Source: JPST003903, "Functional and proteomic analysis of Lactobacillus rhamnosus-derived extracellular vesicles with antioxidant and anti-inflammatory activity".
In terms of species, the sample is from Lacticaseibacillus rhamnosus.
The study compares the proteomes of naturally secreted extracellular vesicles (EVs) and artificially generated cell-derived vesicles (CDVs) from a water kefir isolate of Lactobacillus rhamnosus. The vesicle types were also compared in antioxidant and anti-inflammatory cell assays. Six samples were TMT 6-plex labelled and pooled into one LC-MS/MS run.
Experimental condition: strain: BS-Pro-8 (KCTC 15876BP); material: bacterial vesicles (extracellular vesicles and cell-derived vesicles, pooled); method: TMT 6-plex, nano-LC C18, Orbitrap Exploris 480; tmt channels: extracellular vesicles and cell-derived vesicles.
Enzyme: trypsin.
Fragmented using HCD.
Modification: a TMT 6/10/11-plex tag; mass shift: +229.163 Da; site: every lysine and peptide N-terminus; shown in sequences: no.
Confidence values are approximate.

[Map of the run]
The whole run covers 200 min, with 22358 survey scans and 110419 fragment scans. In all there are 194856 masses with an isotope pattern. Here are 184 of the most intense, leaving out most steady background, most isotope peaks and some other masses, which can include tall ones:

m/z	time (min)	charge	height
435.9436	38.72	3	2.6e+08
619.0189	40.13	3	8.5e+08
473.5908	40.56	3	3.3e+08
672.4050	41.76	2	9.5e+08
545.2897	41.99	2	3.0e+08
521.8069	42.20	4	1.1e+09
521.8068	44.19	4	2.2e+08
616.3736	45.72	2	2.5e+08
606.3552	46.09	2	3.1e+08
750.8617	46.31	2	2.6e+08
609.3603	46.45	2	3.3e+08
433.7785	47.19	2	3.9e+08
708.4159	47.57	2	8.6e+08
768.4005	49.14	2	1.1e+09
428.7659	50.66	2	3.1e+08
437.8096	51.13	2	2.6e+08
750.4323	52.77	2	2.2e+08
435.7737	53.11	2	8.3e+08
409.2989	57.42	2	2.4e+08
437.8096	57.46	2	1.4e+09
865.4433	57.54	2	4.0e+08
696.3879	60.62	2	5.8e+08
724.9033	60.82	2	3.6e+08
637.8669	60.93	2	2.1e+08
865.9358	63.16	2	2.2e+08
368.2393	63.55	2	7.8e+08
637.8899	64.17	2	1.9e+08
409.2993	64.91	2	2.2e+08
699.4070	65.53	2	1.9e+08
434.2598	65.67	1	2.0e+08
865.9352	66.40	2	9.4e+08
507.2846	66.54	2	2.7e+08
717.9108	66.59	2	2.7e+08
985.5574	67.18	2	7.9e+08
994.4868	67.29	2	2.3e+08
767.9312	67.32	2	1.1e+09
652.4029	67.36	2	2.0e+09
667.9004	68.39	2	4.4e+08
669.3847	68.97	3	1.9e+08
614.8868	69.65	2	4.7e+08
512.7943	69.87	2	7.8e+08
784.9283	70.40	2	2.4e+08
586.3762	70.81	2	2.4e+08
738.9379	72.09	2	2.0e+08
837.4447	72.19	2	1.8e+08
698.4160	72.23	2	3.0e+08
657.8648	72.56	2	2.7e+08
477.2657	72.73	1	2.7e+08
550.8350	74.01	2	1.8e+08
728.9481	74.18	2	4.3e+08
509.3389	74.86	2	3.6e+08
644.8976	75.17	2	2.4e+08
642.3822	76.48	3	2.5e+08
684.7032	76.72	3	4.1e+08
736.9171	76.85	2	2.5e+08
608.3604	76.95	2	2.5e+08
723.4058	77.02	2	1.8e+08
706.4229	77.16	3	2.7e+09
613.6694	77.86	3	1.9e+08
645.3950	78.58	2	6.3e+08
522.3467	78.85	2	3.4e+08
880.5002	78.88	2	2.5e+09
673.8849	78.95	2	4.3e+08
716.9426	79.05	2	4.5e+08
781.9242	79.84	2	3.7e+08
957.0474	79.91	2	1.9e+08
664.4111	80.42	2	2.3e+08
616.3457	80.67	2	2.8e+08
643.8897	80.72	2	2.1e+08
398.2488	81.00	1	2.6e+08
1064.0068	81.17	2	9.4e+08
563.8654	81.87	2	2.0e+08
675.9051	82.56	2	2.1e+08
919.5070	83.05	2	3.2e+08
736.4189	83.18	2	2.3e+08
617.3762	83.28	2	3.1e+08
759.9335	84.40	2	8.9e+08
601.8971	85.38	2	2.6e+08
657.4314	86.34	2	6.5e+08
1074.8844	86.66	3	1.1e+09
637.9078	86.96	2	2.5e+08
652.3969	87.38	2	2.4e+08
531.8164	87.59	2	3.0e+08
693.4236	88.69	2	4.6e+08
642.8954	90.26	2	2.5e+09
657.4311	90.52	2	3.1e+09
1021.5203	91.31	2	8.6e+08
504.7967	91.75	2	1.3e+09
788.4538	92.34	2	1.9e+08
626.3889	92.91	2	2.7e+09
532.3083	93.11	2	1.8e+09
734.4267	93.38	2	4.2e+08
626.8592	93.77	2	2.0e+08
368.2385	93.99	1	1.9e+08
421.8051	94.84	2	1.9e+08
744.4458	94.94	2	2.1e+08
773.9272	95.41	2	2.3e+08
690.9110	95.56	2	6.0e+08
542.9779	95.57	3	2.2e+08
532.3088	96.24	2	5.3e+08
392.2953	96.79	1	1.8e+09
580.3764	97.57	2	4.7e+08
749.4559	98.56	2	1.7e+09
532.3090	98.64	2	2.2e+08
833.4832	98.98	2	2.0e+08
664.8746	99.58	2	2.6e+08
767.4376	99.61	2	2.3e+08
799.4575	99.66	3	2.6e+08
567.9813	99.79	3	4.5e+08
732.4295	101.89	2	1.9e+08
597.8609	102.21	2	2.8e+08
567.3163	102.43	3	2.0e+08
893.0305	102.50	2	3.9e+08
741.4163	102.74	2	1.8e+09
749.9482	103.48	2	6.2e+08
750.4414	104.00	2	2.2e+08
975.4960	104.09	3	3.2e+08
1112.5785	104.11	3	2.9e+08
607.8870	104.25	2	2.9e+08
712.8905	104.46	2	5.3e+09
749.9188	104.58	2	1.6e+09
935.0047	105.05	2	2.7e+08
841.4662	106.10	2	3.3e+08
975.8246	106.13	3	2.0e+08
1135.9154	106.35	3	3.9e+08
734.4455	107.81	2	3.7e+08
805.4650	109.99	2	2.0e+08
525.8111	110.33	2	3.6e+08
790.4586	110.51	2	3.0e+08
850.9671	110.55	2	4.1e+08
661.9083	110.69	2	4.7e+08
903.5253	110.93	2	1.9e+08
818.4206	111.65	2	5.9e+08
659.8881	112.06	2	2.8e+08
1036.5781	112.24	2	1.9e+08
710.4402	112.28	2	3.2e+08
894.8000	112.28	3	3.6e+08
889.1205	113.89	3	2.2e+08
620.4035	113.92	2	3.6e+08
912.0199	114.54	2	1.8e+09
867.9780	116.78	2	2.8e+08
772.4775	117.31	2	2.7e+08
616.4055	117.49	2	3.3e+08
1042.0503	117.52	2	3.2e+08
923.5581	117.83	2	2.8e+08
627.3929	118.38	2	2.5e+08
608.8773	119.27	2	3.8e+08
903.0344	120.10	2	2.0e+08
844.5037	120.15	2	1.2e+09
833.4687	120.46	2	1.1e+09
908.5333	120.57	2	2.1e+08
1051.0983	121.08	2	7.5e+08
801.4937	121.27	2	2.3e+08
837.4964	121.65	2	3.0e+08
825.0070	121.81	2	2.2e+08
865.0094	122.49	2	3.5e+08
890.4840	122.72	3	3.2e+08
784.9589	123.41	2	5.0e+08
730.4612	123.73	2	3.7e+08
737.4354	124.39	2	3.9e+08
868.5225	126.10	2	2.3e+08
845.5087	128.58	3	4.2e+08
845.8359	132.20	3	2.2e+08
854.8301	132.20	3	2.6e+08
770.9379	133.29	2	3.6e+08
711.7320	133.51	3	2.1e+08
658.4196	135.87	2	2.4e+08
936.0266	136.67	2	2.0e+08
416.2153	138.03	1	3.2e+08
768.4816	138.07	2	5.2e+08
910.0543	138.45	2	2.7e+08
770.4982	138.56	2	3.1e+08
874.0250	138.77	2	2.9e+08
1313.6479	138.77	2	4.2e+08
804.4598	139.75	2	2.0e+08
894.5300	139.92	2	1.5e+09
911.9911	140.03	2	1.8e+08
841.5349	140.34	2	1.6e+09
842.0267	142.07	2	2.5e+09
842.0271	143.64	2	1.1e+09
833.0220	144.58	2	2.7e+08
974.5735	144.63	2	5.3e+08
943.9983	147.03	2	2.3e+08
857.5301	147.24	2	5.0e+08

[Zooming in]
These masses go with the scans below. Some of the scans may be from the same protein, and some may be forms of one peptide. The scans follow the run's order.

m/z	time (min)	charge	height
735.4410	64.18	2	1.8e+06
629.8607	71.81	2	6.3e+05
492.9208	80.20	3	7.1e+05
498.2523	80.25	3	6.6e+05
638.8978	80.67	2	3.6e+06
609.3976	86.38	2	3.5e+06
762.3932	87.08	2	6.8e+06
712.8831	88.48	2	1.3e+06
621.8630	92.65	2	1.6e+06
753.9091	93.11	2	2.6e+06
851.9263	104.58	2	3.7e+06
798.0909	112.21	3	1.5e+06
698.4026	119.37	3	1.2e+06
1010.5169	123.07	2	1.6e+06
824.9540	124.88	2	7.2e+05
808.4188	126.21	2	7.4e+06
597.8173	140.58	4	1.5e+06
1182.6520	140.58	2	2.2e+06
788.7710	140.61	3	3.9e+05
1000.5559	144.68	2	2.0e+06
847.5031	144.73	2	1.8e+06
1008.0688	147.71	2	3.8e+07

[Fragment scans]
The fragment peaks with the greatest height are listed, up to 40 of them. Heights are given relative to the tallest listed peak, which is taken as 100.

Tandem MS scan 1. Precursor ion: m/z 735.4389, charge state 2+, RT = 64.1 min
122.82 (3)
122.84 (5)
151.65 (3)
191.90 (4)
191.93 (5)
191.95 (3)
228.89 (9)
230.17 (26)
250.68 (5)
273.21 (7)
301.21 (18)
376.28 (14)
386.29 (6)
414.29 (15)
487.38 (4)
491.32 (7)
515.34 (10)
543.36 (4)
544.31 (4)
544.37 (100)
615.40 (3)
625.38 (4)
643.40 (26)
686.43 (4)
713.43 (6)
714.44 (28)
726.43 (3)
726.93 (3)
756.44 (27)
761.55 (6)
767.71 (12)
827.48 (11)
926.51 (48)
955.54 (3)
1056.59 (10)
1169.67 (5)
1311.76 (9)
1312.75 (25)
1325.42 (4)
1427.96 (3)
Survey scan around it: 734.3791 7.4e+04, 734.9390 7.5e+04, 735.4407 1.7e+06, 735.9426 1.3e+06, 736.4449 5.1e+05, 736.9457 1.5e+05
Proposed peptides: {"AITQAPDPAK": 0.99}
Protein: 3-hexulose-6-phosphate synthase (E6L36_00985, A0A508YIB6)
Fragment annotation:
230.17 whole tag
273.21 a1
301.21 b1
376.28 y1
386.29 a2
414.29 b2
515.34 b3
544.37 y3
615.40 a4
625.38 b4-H2O
643.40 b4
686.43 a5
714.44 b5
726.43 precursor-H2O^2
726.93 precursor-NH3^2
756.44 y5
827.48 y6
926.51 b7
955.54 y7
1056.59 y8
1169.67 y9

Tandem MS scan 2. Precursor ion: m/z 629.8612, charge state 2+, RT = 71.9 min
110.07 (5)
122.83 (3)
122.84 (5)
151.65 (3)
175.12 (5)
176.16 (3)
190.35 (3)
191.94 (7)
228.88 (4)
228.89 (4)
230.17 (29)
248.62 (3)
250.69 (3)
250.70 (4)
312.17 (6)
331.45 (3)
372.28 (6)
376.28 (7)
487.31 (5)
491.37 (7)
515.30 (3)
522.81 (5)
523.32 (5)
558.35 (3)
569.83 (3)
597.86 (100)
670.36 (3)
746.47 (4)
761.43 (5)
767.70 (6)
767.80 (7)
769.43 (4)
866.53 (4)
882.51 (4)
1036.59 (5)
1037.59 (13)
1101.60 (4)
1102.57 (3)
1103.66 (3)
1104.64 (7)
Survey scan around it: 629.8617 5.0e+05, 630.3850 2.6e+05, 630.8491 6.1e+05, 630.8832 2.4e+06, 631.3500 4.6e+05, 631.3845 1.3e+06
Proposed peptides: {"M(ox)IVGLGNPGR": 0.90}
Protein: Peptidyl-tRNA hydrolase (pth, A0A5R9D649)
Fragment annotation:
175.12 y1
230.17 whole tag
312.17 y3-NH3
597.86 precursor-CH4SO^2
670.36 y7
769.43 y8
866.53 b7-CH4SO
882.51 y9

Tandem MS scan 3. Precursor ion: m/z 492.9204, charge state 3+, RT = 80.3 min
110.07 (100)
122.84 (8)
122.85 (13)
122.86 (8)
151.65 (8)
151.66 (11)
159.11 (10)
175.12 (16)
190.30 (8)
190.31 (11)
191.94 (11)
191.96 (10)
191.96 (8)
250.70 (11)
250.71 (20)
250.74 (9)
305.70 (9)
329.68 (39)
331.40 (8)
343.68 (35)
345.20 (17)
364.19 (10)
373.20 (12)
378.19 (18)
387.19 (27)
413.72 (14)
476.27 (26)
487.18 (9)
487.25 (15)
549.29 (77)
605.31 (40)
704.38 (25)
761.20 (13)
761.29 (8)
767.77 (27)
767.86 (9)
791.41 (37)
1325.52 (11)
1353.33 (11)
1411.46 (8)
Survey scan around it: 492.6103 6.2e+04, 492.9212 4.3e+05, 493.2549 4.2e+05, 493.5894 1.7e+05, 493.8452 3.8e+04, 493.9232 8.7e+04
Proposed peptides: {"DFGHSVEAMVR": 0.99}
Protein: Ribonucleoside-diphosphate reductase (nrdE, A0AB74ICV3)
Fragment annotation:
110.07 imm(H)
175.12 y1
343.68 b4^2
345.20 b1
378.19 b5-H2O^2
387.19 b5^2
476.27 y4
549.29 b3
605.31 y5
704.38 y6
791.41 y7

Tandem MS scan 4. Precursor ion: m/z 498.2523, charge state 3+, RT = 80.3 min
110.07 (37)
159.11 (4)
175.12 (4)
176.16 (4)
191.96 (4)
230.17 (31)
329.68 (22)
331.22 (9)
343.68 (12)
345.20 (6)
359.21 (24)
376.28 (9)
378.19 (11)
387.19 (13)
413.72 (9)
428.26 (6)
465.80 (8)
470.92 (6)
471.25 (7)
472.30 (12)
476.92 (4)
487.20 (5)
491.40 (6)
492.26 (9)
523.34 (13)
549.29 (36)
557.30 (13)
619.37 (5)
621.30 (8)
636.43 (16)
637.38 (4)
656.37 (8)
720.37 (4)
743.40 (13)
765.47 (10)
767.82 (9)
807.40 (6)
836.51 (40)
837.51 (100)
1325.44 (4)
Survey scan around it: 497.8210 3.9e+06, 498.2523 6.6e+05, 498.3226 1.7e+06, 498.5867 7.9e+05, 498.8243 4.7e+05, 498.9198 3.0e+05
Compared with scan 3, this peptide measures about 16.00 Da heavier. Shared peaks include that scan's b1, b3, b4^2, b5^2 and y1. Moved by the same mass: scan 3's y5 to 621.30, y6 to 720.37, y7 to 807.40.
Proposed peptides: {"DFGHSVEAM(ox)VR": 0.99}
Protein: Ribonucleoside-diphosphate reductase (nrdE, A0AB74ICV3)
Fragment annotation:
110.07 imm(H)
175.12 y1
230.17 whole tag
343.68 b4^2
345.20 b1
378.19 b5-H2O^2
387.19 b5^2
428.26 y4-CH4SO
476.92 precursor-CH4SO^3
492.26 b2
549.29 b3
557.30 y5-CH4SO
621.30 y5
656.37 y6-CH4SO
720.37 y6
743.40 y7-CH4SO
807.40 y7

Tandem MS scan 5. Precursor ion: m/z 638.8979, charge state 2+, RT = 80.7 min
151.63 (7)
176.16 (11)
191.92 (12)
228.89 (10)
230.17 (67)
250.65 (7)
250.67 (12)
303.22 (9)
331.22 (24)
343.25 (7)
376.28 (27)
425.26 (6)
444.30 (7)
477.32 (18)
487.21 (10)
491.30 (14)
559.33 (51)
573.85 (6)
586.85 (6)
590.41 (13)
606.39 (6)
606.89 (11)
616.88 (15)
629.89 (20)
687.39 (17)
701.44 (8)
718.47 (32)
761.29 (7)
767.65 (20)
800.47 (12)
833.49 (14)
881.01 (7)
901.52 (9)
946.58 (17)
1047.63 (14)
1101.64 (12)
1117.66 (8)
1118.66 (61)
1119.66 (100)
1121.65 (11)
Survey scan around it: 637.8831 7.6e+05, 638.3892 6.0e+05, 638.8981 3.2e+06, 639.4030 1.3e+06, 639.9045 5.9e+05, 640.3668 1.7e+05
Proposed peptides: {"TLDQLTK": 0.99}
Protein: Uncharacterized protein (BWR10_08670, A0AAC9Q266)
Fragment annotation:
230.17 whole tag
303.22 a1
331.22 b1
376.28 y1
444.30 b2
477.32 y2
559.33 b3
590.41 y3
629.89 precursor-H2O^2
687.39 b4
701.44 y4-NH3
718.47 y4
800.47 b5
833.49 y5
901.52 b6
946.58 y6

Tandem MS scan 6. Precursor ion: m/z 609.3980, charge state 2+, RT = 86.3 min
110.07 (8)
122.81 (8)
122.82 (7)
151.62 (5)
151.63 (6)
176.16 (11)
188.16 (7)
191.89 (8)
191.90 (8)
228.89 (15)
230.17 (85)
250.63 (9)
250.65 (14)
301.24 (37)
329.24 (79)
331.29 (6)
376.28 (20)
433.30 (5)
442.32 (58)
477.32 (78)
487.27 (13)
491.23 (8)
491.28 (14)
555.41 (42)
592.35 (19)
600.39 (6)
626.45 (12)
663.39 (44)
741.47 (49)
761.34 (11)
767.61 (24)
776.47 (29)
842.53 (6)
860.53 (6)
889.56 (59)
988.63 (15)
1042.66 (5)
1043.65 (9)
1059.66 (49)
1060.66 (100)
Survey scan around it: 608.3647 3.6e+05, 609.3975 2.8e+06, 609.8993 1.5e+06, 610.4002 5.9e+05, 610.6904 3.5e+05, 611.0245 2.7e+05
Proposed peptides: {"VLIADTK": 0.99}
Protein: 3-hexulose-6-phosphate synthase (E6L36_00985, A0A508YIB6)
Fragment annotation:
230.17 whole tag
301.24 a1
329.24 b1
376.28 y1
442.32 b2
477.32 y2
555.41 b3
592.35 y3
600.39 precursor-H2O^2
626.45 b4
663.39 y4
741.47 b5
776.47 y5
842.53 b6
889.56 y6

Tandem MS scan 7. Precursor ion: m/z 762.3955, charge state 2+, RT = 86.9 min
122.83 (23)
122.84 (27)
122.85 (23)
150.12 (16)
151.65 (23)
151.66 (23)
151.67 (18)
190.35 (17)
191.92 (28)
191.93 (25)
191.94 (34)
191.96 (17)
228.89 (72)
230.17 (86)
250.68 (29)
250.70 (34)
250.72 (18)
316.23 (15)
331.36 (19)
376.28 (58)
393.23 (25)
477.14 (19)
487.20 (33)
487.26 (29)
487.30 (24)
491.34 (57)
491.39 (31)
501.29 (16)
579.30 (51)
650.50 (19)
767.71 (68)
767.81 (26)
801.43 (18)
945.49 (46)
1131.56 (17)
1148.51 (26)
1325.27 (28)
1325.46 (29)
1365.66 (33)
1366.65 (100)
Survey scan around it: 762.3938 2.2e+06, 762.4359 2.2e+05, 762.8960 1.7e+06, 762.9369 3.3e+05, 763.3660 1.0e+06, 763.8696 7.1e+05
Proposed peptides: {"YADGSYFDK": 0.95}
Protein: Ribonucleoside-diphosphate reductase (nrdE, A0AB74ICV3)
Fragment annotation:
230.17 whole tag
376.28 y1
393.23 b1
579.30 b3
801.43 y4
945.49 y6
1131.56 y8
1148.51 b8

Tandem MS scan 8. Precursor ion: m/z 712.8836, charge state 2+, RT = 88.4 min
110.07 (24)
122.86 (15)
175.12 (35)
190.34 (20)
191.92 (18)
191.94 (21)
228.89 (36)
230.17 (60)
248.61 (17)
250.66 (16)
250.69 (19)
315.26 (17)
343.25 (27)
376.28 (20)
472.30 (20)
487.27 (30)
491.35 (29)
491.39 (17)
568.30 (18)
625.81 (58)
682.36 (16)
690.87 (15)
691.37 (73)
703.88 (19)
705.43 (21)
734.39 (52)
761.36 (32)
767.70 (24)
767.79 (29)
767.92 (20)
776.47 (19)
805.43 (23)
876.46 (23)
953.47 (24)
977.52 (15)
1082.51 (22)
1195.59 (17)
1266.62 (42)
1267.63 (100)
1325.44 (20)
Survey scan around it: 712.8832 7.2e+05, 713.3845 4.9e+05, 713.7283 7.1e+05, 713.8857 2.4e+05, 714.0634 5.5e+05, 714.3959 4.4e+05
Proposed peptides: {"LEFDAATATTR": 0.99}
Protein: Peptidyl-tRNA hydrolase (pth, A0A5R9D649)
Fragment annotation:
175.12 y1
230.17 whole tag
315.26 a1
343.25 b1
472.30 b2
691.37 y7
703.88 precursor-H2O^2
734.39 b4
805.43 b5
876.46 b6
953.47 y9
977.52 b7
1082.51 y10

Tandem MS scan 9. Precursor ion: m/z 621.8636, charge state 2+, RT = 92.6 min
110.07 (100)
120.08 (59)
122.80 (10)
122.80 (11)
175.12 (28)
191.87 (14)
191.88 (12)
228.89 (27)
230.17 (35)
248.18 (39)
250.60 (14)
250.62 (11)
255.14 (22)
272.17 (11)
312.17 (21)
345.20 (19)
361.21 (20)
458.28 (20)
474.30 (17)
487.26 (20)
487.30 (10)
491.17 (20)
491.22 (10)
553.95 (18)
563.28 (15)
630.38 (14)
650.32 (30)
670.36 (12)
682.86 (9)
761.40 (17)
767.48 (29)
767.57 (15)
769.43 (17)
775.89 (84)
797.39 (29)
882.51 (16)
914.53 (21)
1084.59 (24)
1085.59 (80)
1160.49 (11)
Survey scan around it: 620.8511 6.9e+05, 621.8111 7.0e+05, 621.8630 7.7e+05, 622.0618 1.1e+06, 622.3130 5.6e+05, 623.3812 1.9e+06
Compared with scan 2, this peptide measures about 16.00 Da lighter. Recurring here: that scan's y1, y7, y8 and y9.
Proposed peptides: {"MIVGLGNPGR": 0.98}
Protein: Peptidyl-tRNA hydrolase (pth, A0A5R9D649)
Fragment annotation:
175.12 y1
230.17 whole tag
312.17 y3-NH3
361.21 b1
474.30 b2
630.38 b4
670.36 y7
769.43 y8
882.51 y9
914.53 b7

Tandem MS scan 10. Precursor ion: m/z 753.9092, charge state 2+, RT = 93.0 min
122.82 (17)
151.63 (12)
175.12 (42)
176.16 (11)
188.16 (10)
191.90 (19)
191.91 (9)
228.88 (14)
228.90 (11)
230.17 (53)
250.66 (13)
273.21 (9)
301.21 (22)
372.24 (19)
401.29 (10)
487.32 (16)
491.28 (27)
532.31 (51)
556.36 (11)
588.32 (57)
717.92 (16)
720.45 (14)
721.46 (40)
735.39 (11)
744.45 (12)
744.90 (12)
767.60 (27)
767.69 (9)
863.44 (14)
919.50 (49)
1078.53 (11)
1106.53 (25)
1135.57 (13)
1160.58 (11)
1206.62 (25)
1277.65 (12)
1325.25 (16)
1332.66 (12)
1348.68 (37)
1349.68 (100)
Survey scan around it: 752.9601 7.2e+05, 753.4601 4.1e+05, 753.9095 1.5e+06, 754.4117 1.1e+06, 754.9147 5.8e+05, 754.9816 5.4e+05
Proposed peptides: {"AATDFQNEIIR": 0.99}
Protein: 3-hexulose-6-phosphate synthase (E6L36_00985, A0A508YIB6)
Fragment annotation:
175.12 y1
230.17 whole tag
273.21 a1
301.21 b1
372.24 b2
401.29 y3
588.32 b4
735.39 b5
744.90 precursor-H2O^2
863.44 b6
919.50 y7
1078.53 a8
1106.53 b8
1135.57 y9
1206.62 y10

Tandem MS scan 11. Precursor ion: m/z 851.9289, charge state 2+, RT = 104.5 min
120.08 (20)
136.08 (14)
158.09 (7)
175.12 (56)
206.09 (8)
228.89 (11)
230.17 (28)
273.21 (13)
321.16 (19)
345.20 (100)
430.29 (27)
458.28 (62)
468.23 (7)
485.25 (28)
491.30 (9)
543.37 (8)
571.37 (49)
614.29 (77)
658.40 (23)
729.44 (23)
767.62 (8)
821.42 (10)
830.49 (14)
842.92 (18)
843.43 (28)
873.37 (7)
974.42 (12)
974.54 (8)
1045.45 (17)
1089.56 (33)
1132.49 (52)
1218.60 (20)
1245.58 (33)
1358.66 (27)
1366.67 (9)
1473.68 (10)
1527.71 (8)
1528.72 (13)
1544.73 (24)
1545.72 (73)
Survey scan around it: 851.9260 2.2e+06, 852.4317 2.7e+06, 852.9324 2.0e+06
Proposed peptides: {"DIISATGSDEFYR": 0.99}
Protein: Peptidyl-tRNA hydrolase (pth, A0A5R9D649)
Fragment annotation:
120.08 imm(F)
136.08 imm(Y)
158.09 y1-NH3
175.12 y1
230.17 whole tag
321.16 y2-NH3
345.20 b1
430.29 a2
458.28 b2
468.23 y3-NH3
485.25 y3
543.37 a3
571.37 b3
614.29 y4
658.40 b4
729.44 b5
842.92 precursor-H2O^2
843.43 precursor-H2O^2 iso1
873.37 y7
974.42 y8
974.54 b8
1045.45 y9
1089.56 b9
1132.49 y10
1218.60 b10
1245.58 y11
1358.66 y12

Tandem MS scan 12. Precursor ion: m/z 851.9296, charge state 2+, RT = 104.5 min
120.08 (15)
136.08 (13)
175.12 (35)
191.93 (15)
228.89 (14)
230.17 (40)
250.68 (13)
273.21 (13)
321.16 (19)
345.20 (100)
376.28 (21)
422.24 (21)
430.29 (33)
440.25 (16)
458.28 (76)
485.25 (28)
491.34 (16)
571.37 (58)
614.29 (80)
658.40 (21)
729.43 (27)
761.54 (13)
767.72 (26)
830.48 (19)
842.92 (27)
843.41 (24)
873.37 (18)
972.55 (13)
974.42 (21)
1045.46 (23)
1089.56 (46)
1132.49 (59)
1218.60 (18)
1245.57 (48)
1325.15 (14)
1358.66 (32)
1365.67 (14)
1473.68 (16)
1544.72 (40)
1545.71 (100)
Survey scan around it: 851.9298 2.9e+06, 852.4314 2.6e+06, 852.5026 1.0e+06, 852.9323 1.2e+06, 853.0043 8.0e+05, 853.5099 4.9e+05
The same precursor as scan 11 and at about the same time. Recurring here: scan 11's y3, y4, y7, y8, y9, y10, y11 and y12.
Proposed peptides: {"DIISATGSDEFYR": 0.99}
Protein: Peptidyl-tRNA hydrolase (pth, A0A5R9D649)
Fragment annotation:
120.08 imm(F)
136.08 imm(Y)
175.12 y1
230.17 whole tag
321.16 y2-NH3
345.20 b1
430.29 a2
458.28 b2
485.25 y3
571.37 b3
614.29 y4
658.40 b4
729.43 b5
830.48 b6
842.92 precursor-H2O^2
843.41 precursor-NH3^2
873.37 y7
974.42 y8
1045.46 y9
1089.56 b9
1132.49 y10
1218.60 b10
1245.57 y11
1358.66 y12
1365.67 b11

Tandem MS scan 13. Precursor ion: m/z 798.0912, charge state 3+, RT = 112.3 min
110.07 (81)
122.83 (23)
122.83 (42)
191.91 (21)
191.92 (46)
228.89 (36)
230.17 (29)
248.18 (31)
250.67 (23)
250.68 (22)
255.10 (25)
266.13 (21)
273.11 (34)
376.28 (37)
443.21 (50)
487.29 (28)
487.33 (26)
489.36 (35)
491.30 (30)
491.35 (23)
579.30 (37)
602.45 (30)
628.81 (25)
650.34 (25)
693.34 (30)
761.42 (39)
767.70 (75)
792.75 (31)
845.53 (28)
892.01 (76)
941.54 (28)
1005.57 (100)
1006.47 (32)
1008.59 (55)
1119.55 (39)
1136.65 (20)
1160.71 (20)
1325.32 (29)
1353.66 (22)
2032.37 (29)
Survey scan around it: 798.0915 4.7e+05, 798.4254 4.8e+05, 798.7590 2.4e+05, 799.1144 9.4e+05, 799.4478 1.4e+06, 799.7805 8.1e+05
Proposed peptides: {"FSDAPDGSIHQYDQILK": 0.99}
Protein: Glycosyltransferase family 1 protein (E6L36_09005, A0A508Z5J6)
Fragment annotation:
110.07 imm(H)
230.17 whole tag
376.28 y1
489.36 y2
579.30 b3
602.45 y3
628.81 b10^2
650.34 b4
845.53 y5
1006.47 b8
1008.59 y6
1119.55 b9
1136.65 y7

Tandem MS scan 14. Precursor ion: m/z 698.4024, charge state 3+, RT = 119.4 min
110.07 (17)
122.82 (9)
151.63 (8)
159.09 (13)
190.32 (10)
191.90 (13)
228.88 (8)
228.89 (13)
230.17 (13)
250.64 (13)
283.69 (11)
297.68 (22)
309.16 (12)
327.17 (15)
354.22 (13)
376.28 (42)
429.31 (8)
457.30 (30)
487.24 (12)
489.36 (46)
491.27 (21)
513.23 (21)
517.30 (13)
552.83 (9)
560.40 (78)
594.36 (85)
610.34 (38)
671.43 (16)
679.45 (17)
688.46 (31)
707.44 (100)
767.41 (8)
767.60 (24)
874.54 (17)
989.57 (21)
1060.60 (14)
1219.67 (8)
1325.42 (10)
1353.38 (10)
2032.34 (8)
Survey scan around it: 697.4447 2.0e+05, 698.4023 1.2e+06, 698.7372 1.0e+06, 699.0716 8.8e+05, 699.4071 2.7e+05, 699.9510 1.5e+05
Proposed peptides: {"NIHIPTQADWQALK": 0.99}
Protein: Ribonucleoside-diphosphate reductase (nrdE, A0AB74ICV3)
Fragment annotation:
110.07 imm(H)
159.09 imm(W)
230.17 whole tag
297.68 b3^2
309.16 int(PTQ-H2O)
327.17 int(PTQ)
354.22 b4^2
376.28 y1
429.31 a2
457.30 b2
489.36 y2
513.23 int(PTQAD)
517.30 b7^2
552.83 b8^2
560.40 y3
594.36 b3
610.34 b9^2
671.43 y4-NH3
679.45 a4
688.46 y4
707.44 b4
767.41 b11^2
874.54 y5
989.57 y6
1060.60 y7
1219.67 b9

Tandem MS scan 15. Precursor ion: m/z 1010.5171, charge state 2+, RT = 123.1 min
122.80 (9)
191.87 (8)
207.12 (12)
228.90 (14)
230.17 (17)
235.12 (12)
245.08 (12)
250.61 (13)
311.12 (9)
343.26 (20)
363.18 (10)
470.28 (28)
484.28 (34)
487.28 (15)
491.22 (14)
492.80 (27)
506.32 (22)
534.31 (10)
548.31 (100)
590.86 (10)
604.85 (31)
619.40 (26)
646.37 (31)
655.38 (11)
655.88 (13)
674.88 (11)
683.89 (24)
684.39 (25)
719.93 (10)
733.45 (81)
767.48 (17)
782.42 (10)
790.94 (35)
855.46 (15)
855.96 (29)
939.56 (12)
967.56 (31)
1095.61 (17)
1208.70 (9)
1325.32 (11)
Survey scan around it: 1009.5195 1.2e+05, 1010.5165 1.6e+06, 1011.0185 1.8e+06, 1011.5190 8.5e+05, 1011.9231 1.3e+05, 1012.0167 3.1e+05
Proposed peptides: {"LYINPHQLTGVDEYE": 0.99}
Protein: Uncharacterized protein (BWR10_08670, A0AAC9Q266)
Fragment annotation:
207.12 int(PH-CO)
230.17 whole tag
235.12 int(PH)
245.08 int(DE)
311.12 y2
343.26 b1
363.18 int(PHQ)
506.32 b2
548.31 b7^2
604.85 b8^2
619.40 b3
646.37 b9-H2O^2
655.38 b9^2
655.88 b9^2 iso1
674.88 b10-H2O^2
683.89 b10^2
684.39 b10^2 iso1
733.45 b4
782.42 b12-NH3^2
790.94 b12^2
855.46 b13^2
855.96 b13^2 iso1
939.56 a6
967.56 b6
1095.61 b7
1208.70 b8

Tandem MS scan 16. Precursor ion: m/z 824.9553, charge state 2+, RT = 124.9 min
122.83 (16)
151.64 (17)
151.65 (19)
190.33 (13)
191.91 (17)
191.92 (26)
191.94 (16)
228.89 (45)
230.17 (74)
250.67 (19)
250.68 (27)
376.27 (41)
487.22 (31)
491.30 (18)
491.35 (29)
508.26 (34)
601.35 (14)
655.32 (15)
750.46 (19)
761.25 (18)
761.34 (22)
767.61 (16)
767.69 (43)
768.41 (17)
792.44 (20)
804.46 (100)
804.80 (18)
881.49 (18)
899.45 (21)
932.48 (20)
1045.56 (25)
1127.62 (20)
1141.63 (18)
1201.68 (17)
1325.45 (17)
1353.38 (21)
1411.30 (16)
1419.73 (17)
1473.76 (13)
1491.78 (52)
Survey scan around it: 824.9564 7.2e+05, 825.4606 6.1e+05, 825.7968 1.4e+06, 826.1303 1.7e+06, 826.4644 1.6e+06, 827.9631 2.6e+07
Proposed peptides: {"YDFLMTSSVK": 0.99}
Protein: Sugar phosphate isomerase/epimerase (CYJ91_00255, A0AAP8J1Z1)
Fragment annotation:
230.17 whole tag
376.27 y1
508.26 b2
655.32 b3
750.46 y5
768.41 b4
881.49 y6
899.45 b5
1141.63 y8

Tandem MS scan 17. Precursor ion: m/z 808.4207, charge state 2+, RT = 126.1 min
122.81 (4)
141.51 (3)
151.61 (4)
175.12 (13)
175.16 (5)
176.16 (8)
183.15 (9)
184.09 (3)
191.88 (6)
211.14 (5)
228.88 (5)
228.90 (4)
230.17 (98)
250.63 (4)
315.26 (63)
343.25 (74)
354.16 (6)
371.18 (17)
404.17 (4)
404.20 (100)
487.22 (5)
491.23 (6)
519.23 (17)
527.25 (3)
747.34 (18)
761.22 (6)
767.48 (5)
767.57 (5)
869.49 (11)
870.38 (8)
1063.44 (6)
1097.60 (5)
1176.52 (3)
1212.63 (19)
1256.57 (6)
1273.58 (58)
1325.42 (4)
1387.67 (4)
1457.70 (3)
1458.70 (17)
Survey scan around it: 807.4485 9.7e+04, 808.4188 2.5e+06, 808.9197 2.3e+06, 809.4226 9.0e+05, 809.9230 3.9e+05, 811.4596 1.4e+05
Proposed peptides: no reliable match

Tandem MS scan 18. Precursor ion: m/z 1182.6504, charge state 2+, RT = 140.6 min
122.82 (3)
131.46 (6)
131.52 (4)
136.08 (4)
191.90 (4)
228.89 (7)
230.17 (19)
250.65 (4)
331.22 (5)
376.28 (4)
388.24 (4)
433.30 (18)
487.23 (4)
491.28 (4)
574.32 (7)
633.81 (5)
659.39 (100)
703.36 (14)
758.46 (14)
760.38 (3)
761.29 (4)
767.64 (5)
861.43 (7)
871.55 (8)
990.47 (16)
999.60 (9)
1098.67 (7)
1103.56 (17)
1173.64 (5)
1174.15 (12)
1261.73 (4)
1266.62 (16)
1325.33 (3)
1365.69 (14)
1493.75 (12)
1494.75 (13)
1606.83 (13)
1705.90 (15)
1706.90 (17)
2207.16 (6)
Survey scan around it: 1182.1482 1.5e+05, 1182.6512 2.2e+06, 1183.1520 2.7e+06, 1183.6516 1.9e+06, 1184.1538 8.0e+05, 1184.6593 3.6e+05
Proposed peptides: {"TGWEGTELYVQLVPEGK": 0.99}
Protein: DUF2829 domain-containing protein (HWN39_01125, A0A180CNX0)
Fragment annotation:
136.08 imm(Y)
230.17 whole tag
331.22 b1
376.28 y1
388.24 b2
433.30 y2
574.32 b3
659.39 y4
703.36 b4
758.46 y5
760.38 b5
861.43 b6
871.55 y6
990.47 b7
999.60 y7
1098.67 y8
1103.56 b8
1173.64 precursor-H2O^2
1174.15 precursor-H2O^2 iso1
1261.73 y9
1266.62 b9
1365.69 b10
1493.75 b11
1494.75 b11 iso1
1606.83 b12
1705.90 b13
1706.90 b13 iso1

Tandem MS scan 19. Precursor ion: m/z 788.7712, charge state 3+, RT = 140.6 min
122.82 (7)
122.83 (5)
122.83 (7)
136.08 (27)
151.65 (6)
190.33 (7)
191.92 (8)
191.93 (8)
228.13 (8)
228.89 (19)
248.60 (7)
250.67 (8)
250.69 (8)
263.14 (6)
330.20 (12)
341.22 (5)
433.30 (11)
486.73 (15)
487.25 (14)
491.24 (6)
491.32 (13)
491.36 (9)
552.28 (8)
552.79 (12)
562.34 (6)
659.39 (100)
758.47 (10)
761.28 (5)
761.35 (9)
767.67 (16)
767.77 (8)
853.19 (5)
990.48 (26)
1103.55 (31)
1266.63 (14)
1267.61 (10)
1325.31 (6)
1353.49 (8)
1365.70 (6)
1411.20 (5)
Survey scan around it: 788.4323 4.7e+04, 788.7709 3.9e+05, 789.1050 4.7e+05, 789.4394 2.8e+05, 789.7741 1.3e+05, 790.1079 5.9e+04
Same neutral mass as scan 18, in a different charge state and at about the same time. The peaks in common include that scan's b7, b8, b9, b10, y2, y4 and y5.
Proposed peptides: {"TGWEGTELYVQLVPEGK": 0.99}
Protein: DUF2829 domain-containing protein (HWN39_01125, A0A180CNX0)
Fragment annotation:
136.08 imm(Y)
228.13 int(VQ)
263.14 int(YV)
330.20 y4^2
341.22 int(VQL)
433.30 y2
562.34 y3
659.39 y4
758.47 y5
990.48 b7
1103.55 b8
1266.63 b9
1365.70 b10

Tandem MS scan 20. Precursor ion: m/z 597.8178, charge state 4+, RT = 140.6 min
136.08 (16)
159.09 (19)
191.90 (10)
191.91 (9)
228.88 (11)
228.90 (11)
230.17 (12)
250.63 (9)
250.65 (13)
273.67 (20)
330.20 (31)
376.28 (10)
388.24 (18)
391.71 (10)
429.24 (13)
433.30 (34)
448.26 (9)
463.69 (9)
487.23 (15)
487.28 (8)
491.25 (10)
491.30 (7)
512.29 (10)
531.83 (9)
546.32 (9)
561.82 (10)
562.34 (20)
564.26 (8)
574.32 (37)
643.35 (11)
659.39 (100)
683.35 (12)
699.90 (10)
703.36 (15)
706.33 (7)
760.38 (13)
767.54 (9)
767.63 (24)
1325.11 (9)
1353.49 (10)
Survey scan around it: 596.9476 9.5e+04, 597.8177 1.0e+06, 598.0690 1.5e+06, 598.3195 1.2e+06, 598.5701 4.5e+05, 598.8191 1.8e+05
Proposed peptides: none found

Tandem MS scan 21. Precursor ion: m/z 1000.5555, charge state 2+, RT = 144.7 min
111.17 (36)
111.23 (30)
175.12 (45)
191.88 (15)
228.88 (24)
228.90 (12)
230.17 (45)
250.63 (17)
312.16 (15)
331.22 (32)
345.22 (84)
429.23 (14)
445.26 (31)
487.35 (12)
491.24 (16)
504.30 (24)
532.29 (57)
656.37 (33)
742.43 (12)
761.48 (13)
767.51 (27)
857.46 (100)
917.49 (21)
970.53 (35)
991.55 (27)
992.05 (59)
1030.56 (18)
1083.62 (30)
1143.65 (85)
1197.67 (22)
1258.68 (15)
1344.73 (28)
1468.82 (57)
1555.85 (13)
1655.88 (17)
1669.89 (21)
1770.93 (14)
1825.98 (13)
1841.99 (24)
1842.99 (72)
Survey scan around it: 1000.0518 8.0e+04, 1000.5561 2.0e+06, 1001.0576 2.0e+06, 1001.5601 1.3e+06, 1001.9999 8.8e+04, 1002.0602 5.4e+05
Proposed peptides: {"TNSPIDIINFPVDVAR": 0.99}
Protein: Glycosyltransferase family 1 protein (E6L36_09005, A0A508Z5J6)
Fragment annotation:
175.12 y1
230.17 whole tag
312.16 int(PVD)
331.22 b1
345.22 y3
445.26 b2
504.30 a3
532.29 b3
656.37 y6
742.43 b5
857.46 b6
917.49 y8
970.53 b7
991.55 precursor-H2O^2
992.05 precursor-NH3^2
1030.56 y9
1083.62 b8
1143.65 y10
1197.67 b9
1258.68 y11
1344.73 b10
1468.82 y13
1555.85 y14
1655.88 b13
1669.89 y15
1825.98 b15

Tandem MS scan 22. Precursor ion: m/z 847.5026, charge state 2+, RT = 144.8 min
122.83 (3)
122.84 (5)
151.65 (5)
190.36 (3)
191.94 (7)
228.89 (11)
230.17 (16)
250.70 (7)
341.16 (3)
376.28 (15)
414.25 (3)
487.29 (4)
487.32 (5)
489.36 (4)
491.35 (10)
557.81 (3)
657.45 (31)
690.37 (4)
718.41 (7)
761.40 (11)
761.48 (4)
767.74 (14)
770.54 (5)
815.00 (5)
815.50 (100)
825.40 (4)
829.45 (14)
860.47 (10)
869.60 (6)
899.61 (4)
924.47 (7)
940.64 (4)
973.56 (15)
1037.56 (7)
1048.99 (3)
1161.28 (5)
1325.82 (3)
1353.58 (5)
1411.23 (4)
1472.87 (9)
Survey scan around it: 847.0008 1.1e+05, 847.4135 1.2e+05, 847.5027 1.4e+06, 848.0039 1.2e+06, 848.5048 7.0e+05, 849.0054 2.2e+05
Proposed peptides: {"M(ox)TFEAVLPALK": 0.95}
Protein: DUF2829 domain-containing protein (HWN39_01125, A0A180CNX0)
Fragment annotation:
230.17 whole tag
376.28 y1
414.25 b2-CH4SO
489.36 y2
657.45 y4
690.37 b4-CH4SO
761.40 b5-CH4SO
770.54 y5
815.50 precursor-CH4SO^2
825.40 b5
860.47 b6-CH4SO
869.60 y6
924.47 b6
940.64 y7
973.56 b7-CH4SO
1037.56 b7

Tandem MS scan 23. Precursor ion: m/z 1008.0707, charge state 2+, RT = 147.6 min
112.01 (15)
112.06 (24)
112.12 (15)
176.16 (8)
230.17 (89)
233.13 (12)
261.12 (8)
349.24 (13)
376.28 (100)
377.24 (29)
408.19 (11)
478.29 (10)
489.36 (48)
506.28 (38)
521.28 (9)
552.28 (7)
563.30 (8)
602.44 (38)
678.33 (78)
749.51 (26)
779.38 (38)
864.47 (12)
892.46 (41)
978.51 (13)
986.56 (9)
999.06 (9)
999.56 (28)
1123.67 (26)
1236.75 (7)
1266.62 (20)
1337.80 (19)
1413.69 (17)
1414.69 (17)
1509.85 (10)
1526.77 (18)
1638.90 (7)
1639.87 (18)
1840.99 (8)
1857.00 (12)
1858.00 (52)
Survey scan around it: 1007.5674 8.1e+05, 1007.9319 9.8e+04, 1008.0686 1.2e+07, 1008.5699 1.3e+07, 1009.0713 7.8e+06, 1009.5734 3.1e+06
Proposed peptides: {"FEGDTLNPYFLIK": 0.99}
Protein: DUF2829 domain-containing protein (HWN39_01125, A0A180CNX0)
Fragment annotation:
230.17 whole tag
233.13 int(PY-CO)
261.12 int(PY)
349.24 a1
376.28 y1
377.24 b1
408.19 int(PYF)
478.29 a2
489.36 y2
506.28 b2
521.28 int(PYFL)
563.30 b3
602.44 y3
678.33 b4
749.51 y4
779.38 b5
864.47 a6
892.46 b6
999.06 precursor-H2O^2
999.56 precursor-NH3^2
1123.67 y7
1236.75 y8
1266.62 b9
1337.80 y9
1413.69 b10
1414.69 b10 iso1
1509.85 y11
1526.77 b11
1638.90 y12
1639.87 b12

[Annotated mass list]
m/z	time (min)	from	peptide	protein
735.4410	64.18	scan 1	AITQAPDPAK	3-hexulose-6-phosphate synthase (A0A508YIB6)
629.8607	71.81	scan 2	M(ox)IVGLGNPGR	pth
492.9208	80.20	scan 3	DFGHSVEAMVR	nrdE
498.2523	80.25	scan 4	DFGHSVEAM(ox)VR	nrdE
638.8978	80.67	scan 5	TLDQLTK	Uncharacterized protein (A0AAC9Q266)
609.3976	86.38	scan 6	VLIADTK	3-hexulose-6-phosphate synthase (A0A508YIB6)
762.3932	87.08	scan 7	YADGSYFDK	nrdE
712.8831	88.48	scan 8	LEFDAATATTR	pth
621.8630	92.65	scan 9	MIVGLGNPGR	pth
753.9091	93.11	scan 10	AATDFQNEIIR	3-hexulose-6-phosphate synthase (A0A508YIB6)
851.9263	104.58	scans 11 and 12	DIISATGSDEFYR	pth
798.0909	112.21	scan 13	FSDAPDGSIHQYDQILK	Glycosyltransferase family 1 protein (A0A508Z5J6)
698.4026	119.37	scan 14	NIHIPTQADWQALK	nrdE
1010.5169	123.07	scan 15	LYINPHQLTGVDEYE	Uncharacterized protein (A0AAC9Q266)
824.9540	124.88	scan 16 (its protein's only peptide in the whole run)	YDFLMTSSVK	Sugar phosphate isomerase/epimerase (A0AAP8J1Z1) (rests on one peptide)
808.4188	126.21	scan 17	unassigned	-
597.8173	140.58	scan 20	unassigned	-
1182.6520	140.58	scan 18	TGWEGTELYVQLVPEGK	DUF2829 domain-containing protein (A0A180CNX0)
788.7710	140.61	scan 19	TGWEGTELYVQLVPEGK	DUF2829 domain-containing protein (A0A180CNX0)
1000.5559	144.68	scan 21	TNSPIDIINFPVDVAR	Glycosyltransferase family 1 protein (A0A508Z5J6)
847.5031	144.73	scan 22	M(ox)TFEAVLPALK	DUF2829 domain-containing protein (A0A180CNX0)
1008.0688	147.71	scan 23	FEGDTLNPYFLIK	DUF2829 domain-containing protein (A0A180CNX0)

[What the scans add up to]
- Scans 1, 6 and 10: 3 peptides of 3-hexulose-6-phosphate synthase (E6L36_00985, A0A508YIB6). These scans cover residues 58-64 and 189-209 of its 213 residues.
- Scans 2, 8, 9, 11 and 12: 3 peptides of Peptidyl-tRNA hydrolase (pth, A0A5R9D649). These scans cover residues 3-12, 40-50 and 116-128 of its 185 residues.
- Scans 3, 4, 7 and 14: 3 peptides of Ribonucleoside-diphosphate reductase (nrdE, A0AB74ICV3). These scans cover residues 426-436, 524-532 and 551-564 of its 723 residues.
- Scans 5 and 15: 2 peptides of Uncharacterized protein (BWR10_08670, A0AAC9Q266). These scans cover residues 43-49 and 158-172 of its 172 residues.
- Scans 13 and 21: 2 peptides of Glycosyltransferase family 1 protein (E6L36_09005, A0A508Z5J6). These scans cover residues 8-24 and 180-195 of its 387 residues.
- Scans 18, 19, 22 and 23: 3 peptides of DUF2829 domain-containing protein (HWN39_01125, A0A180CNX0). These scans cover residues 1-11 and 19-48 of its 74 residues.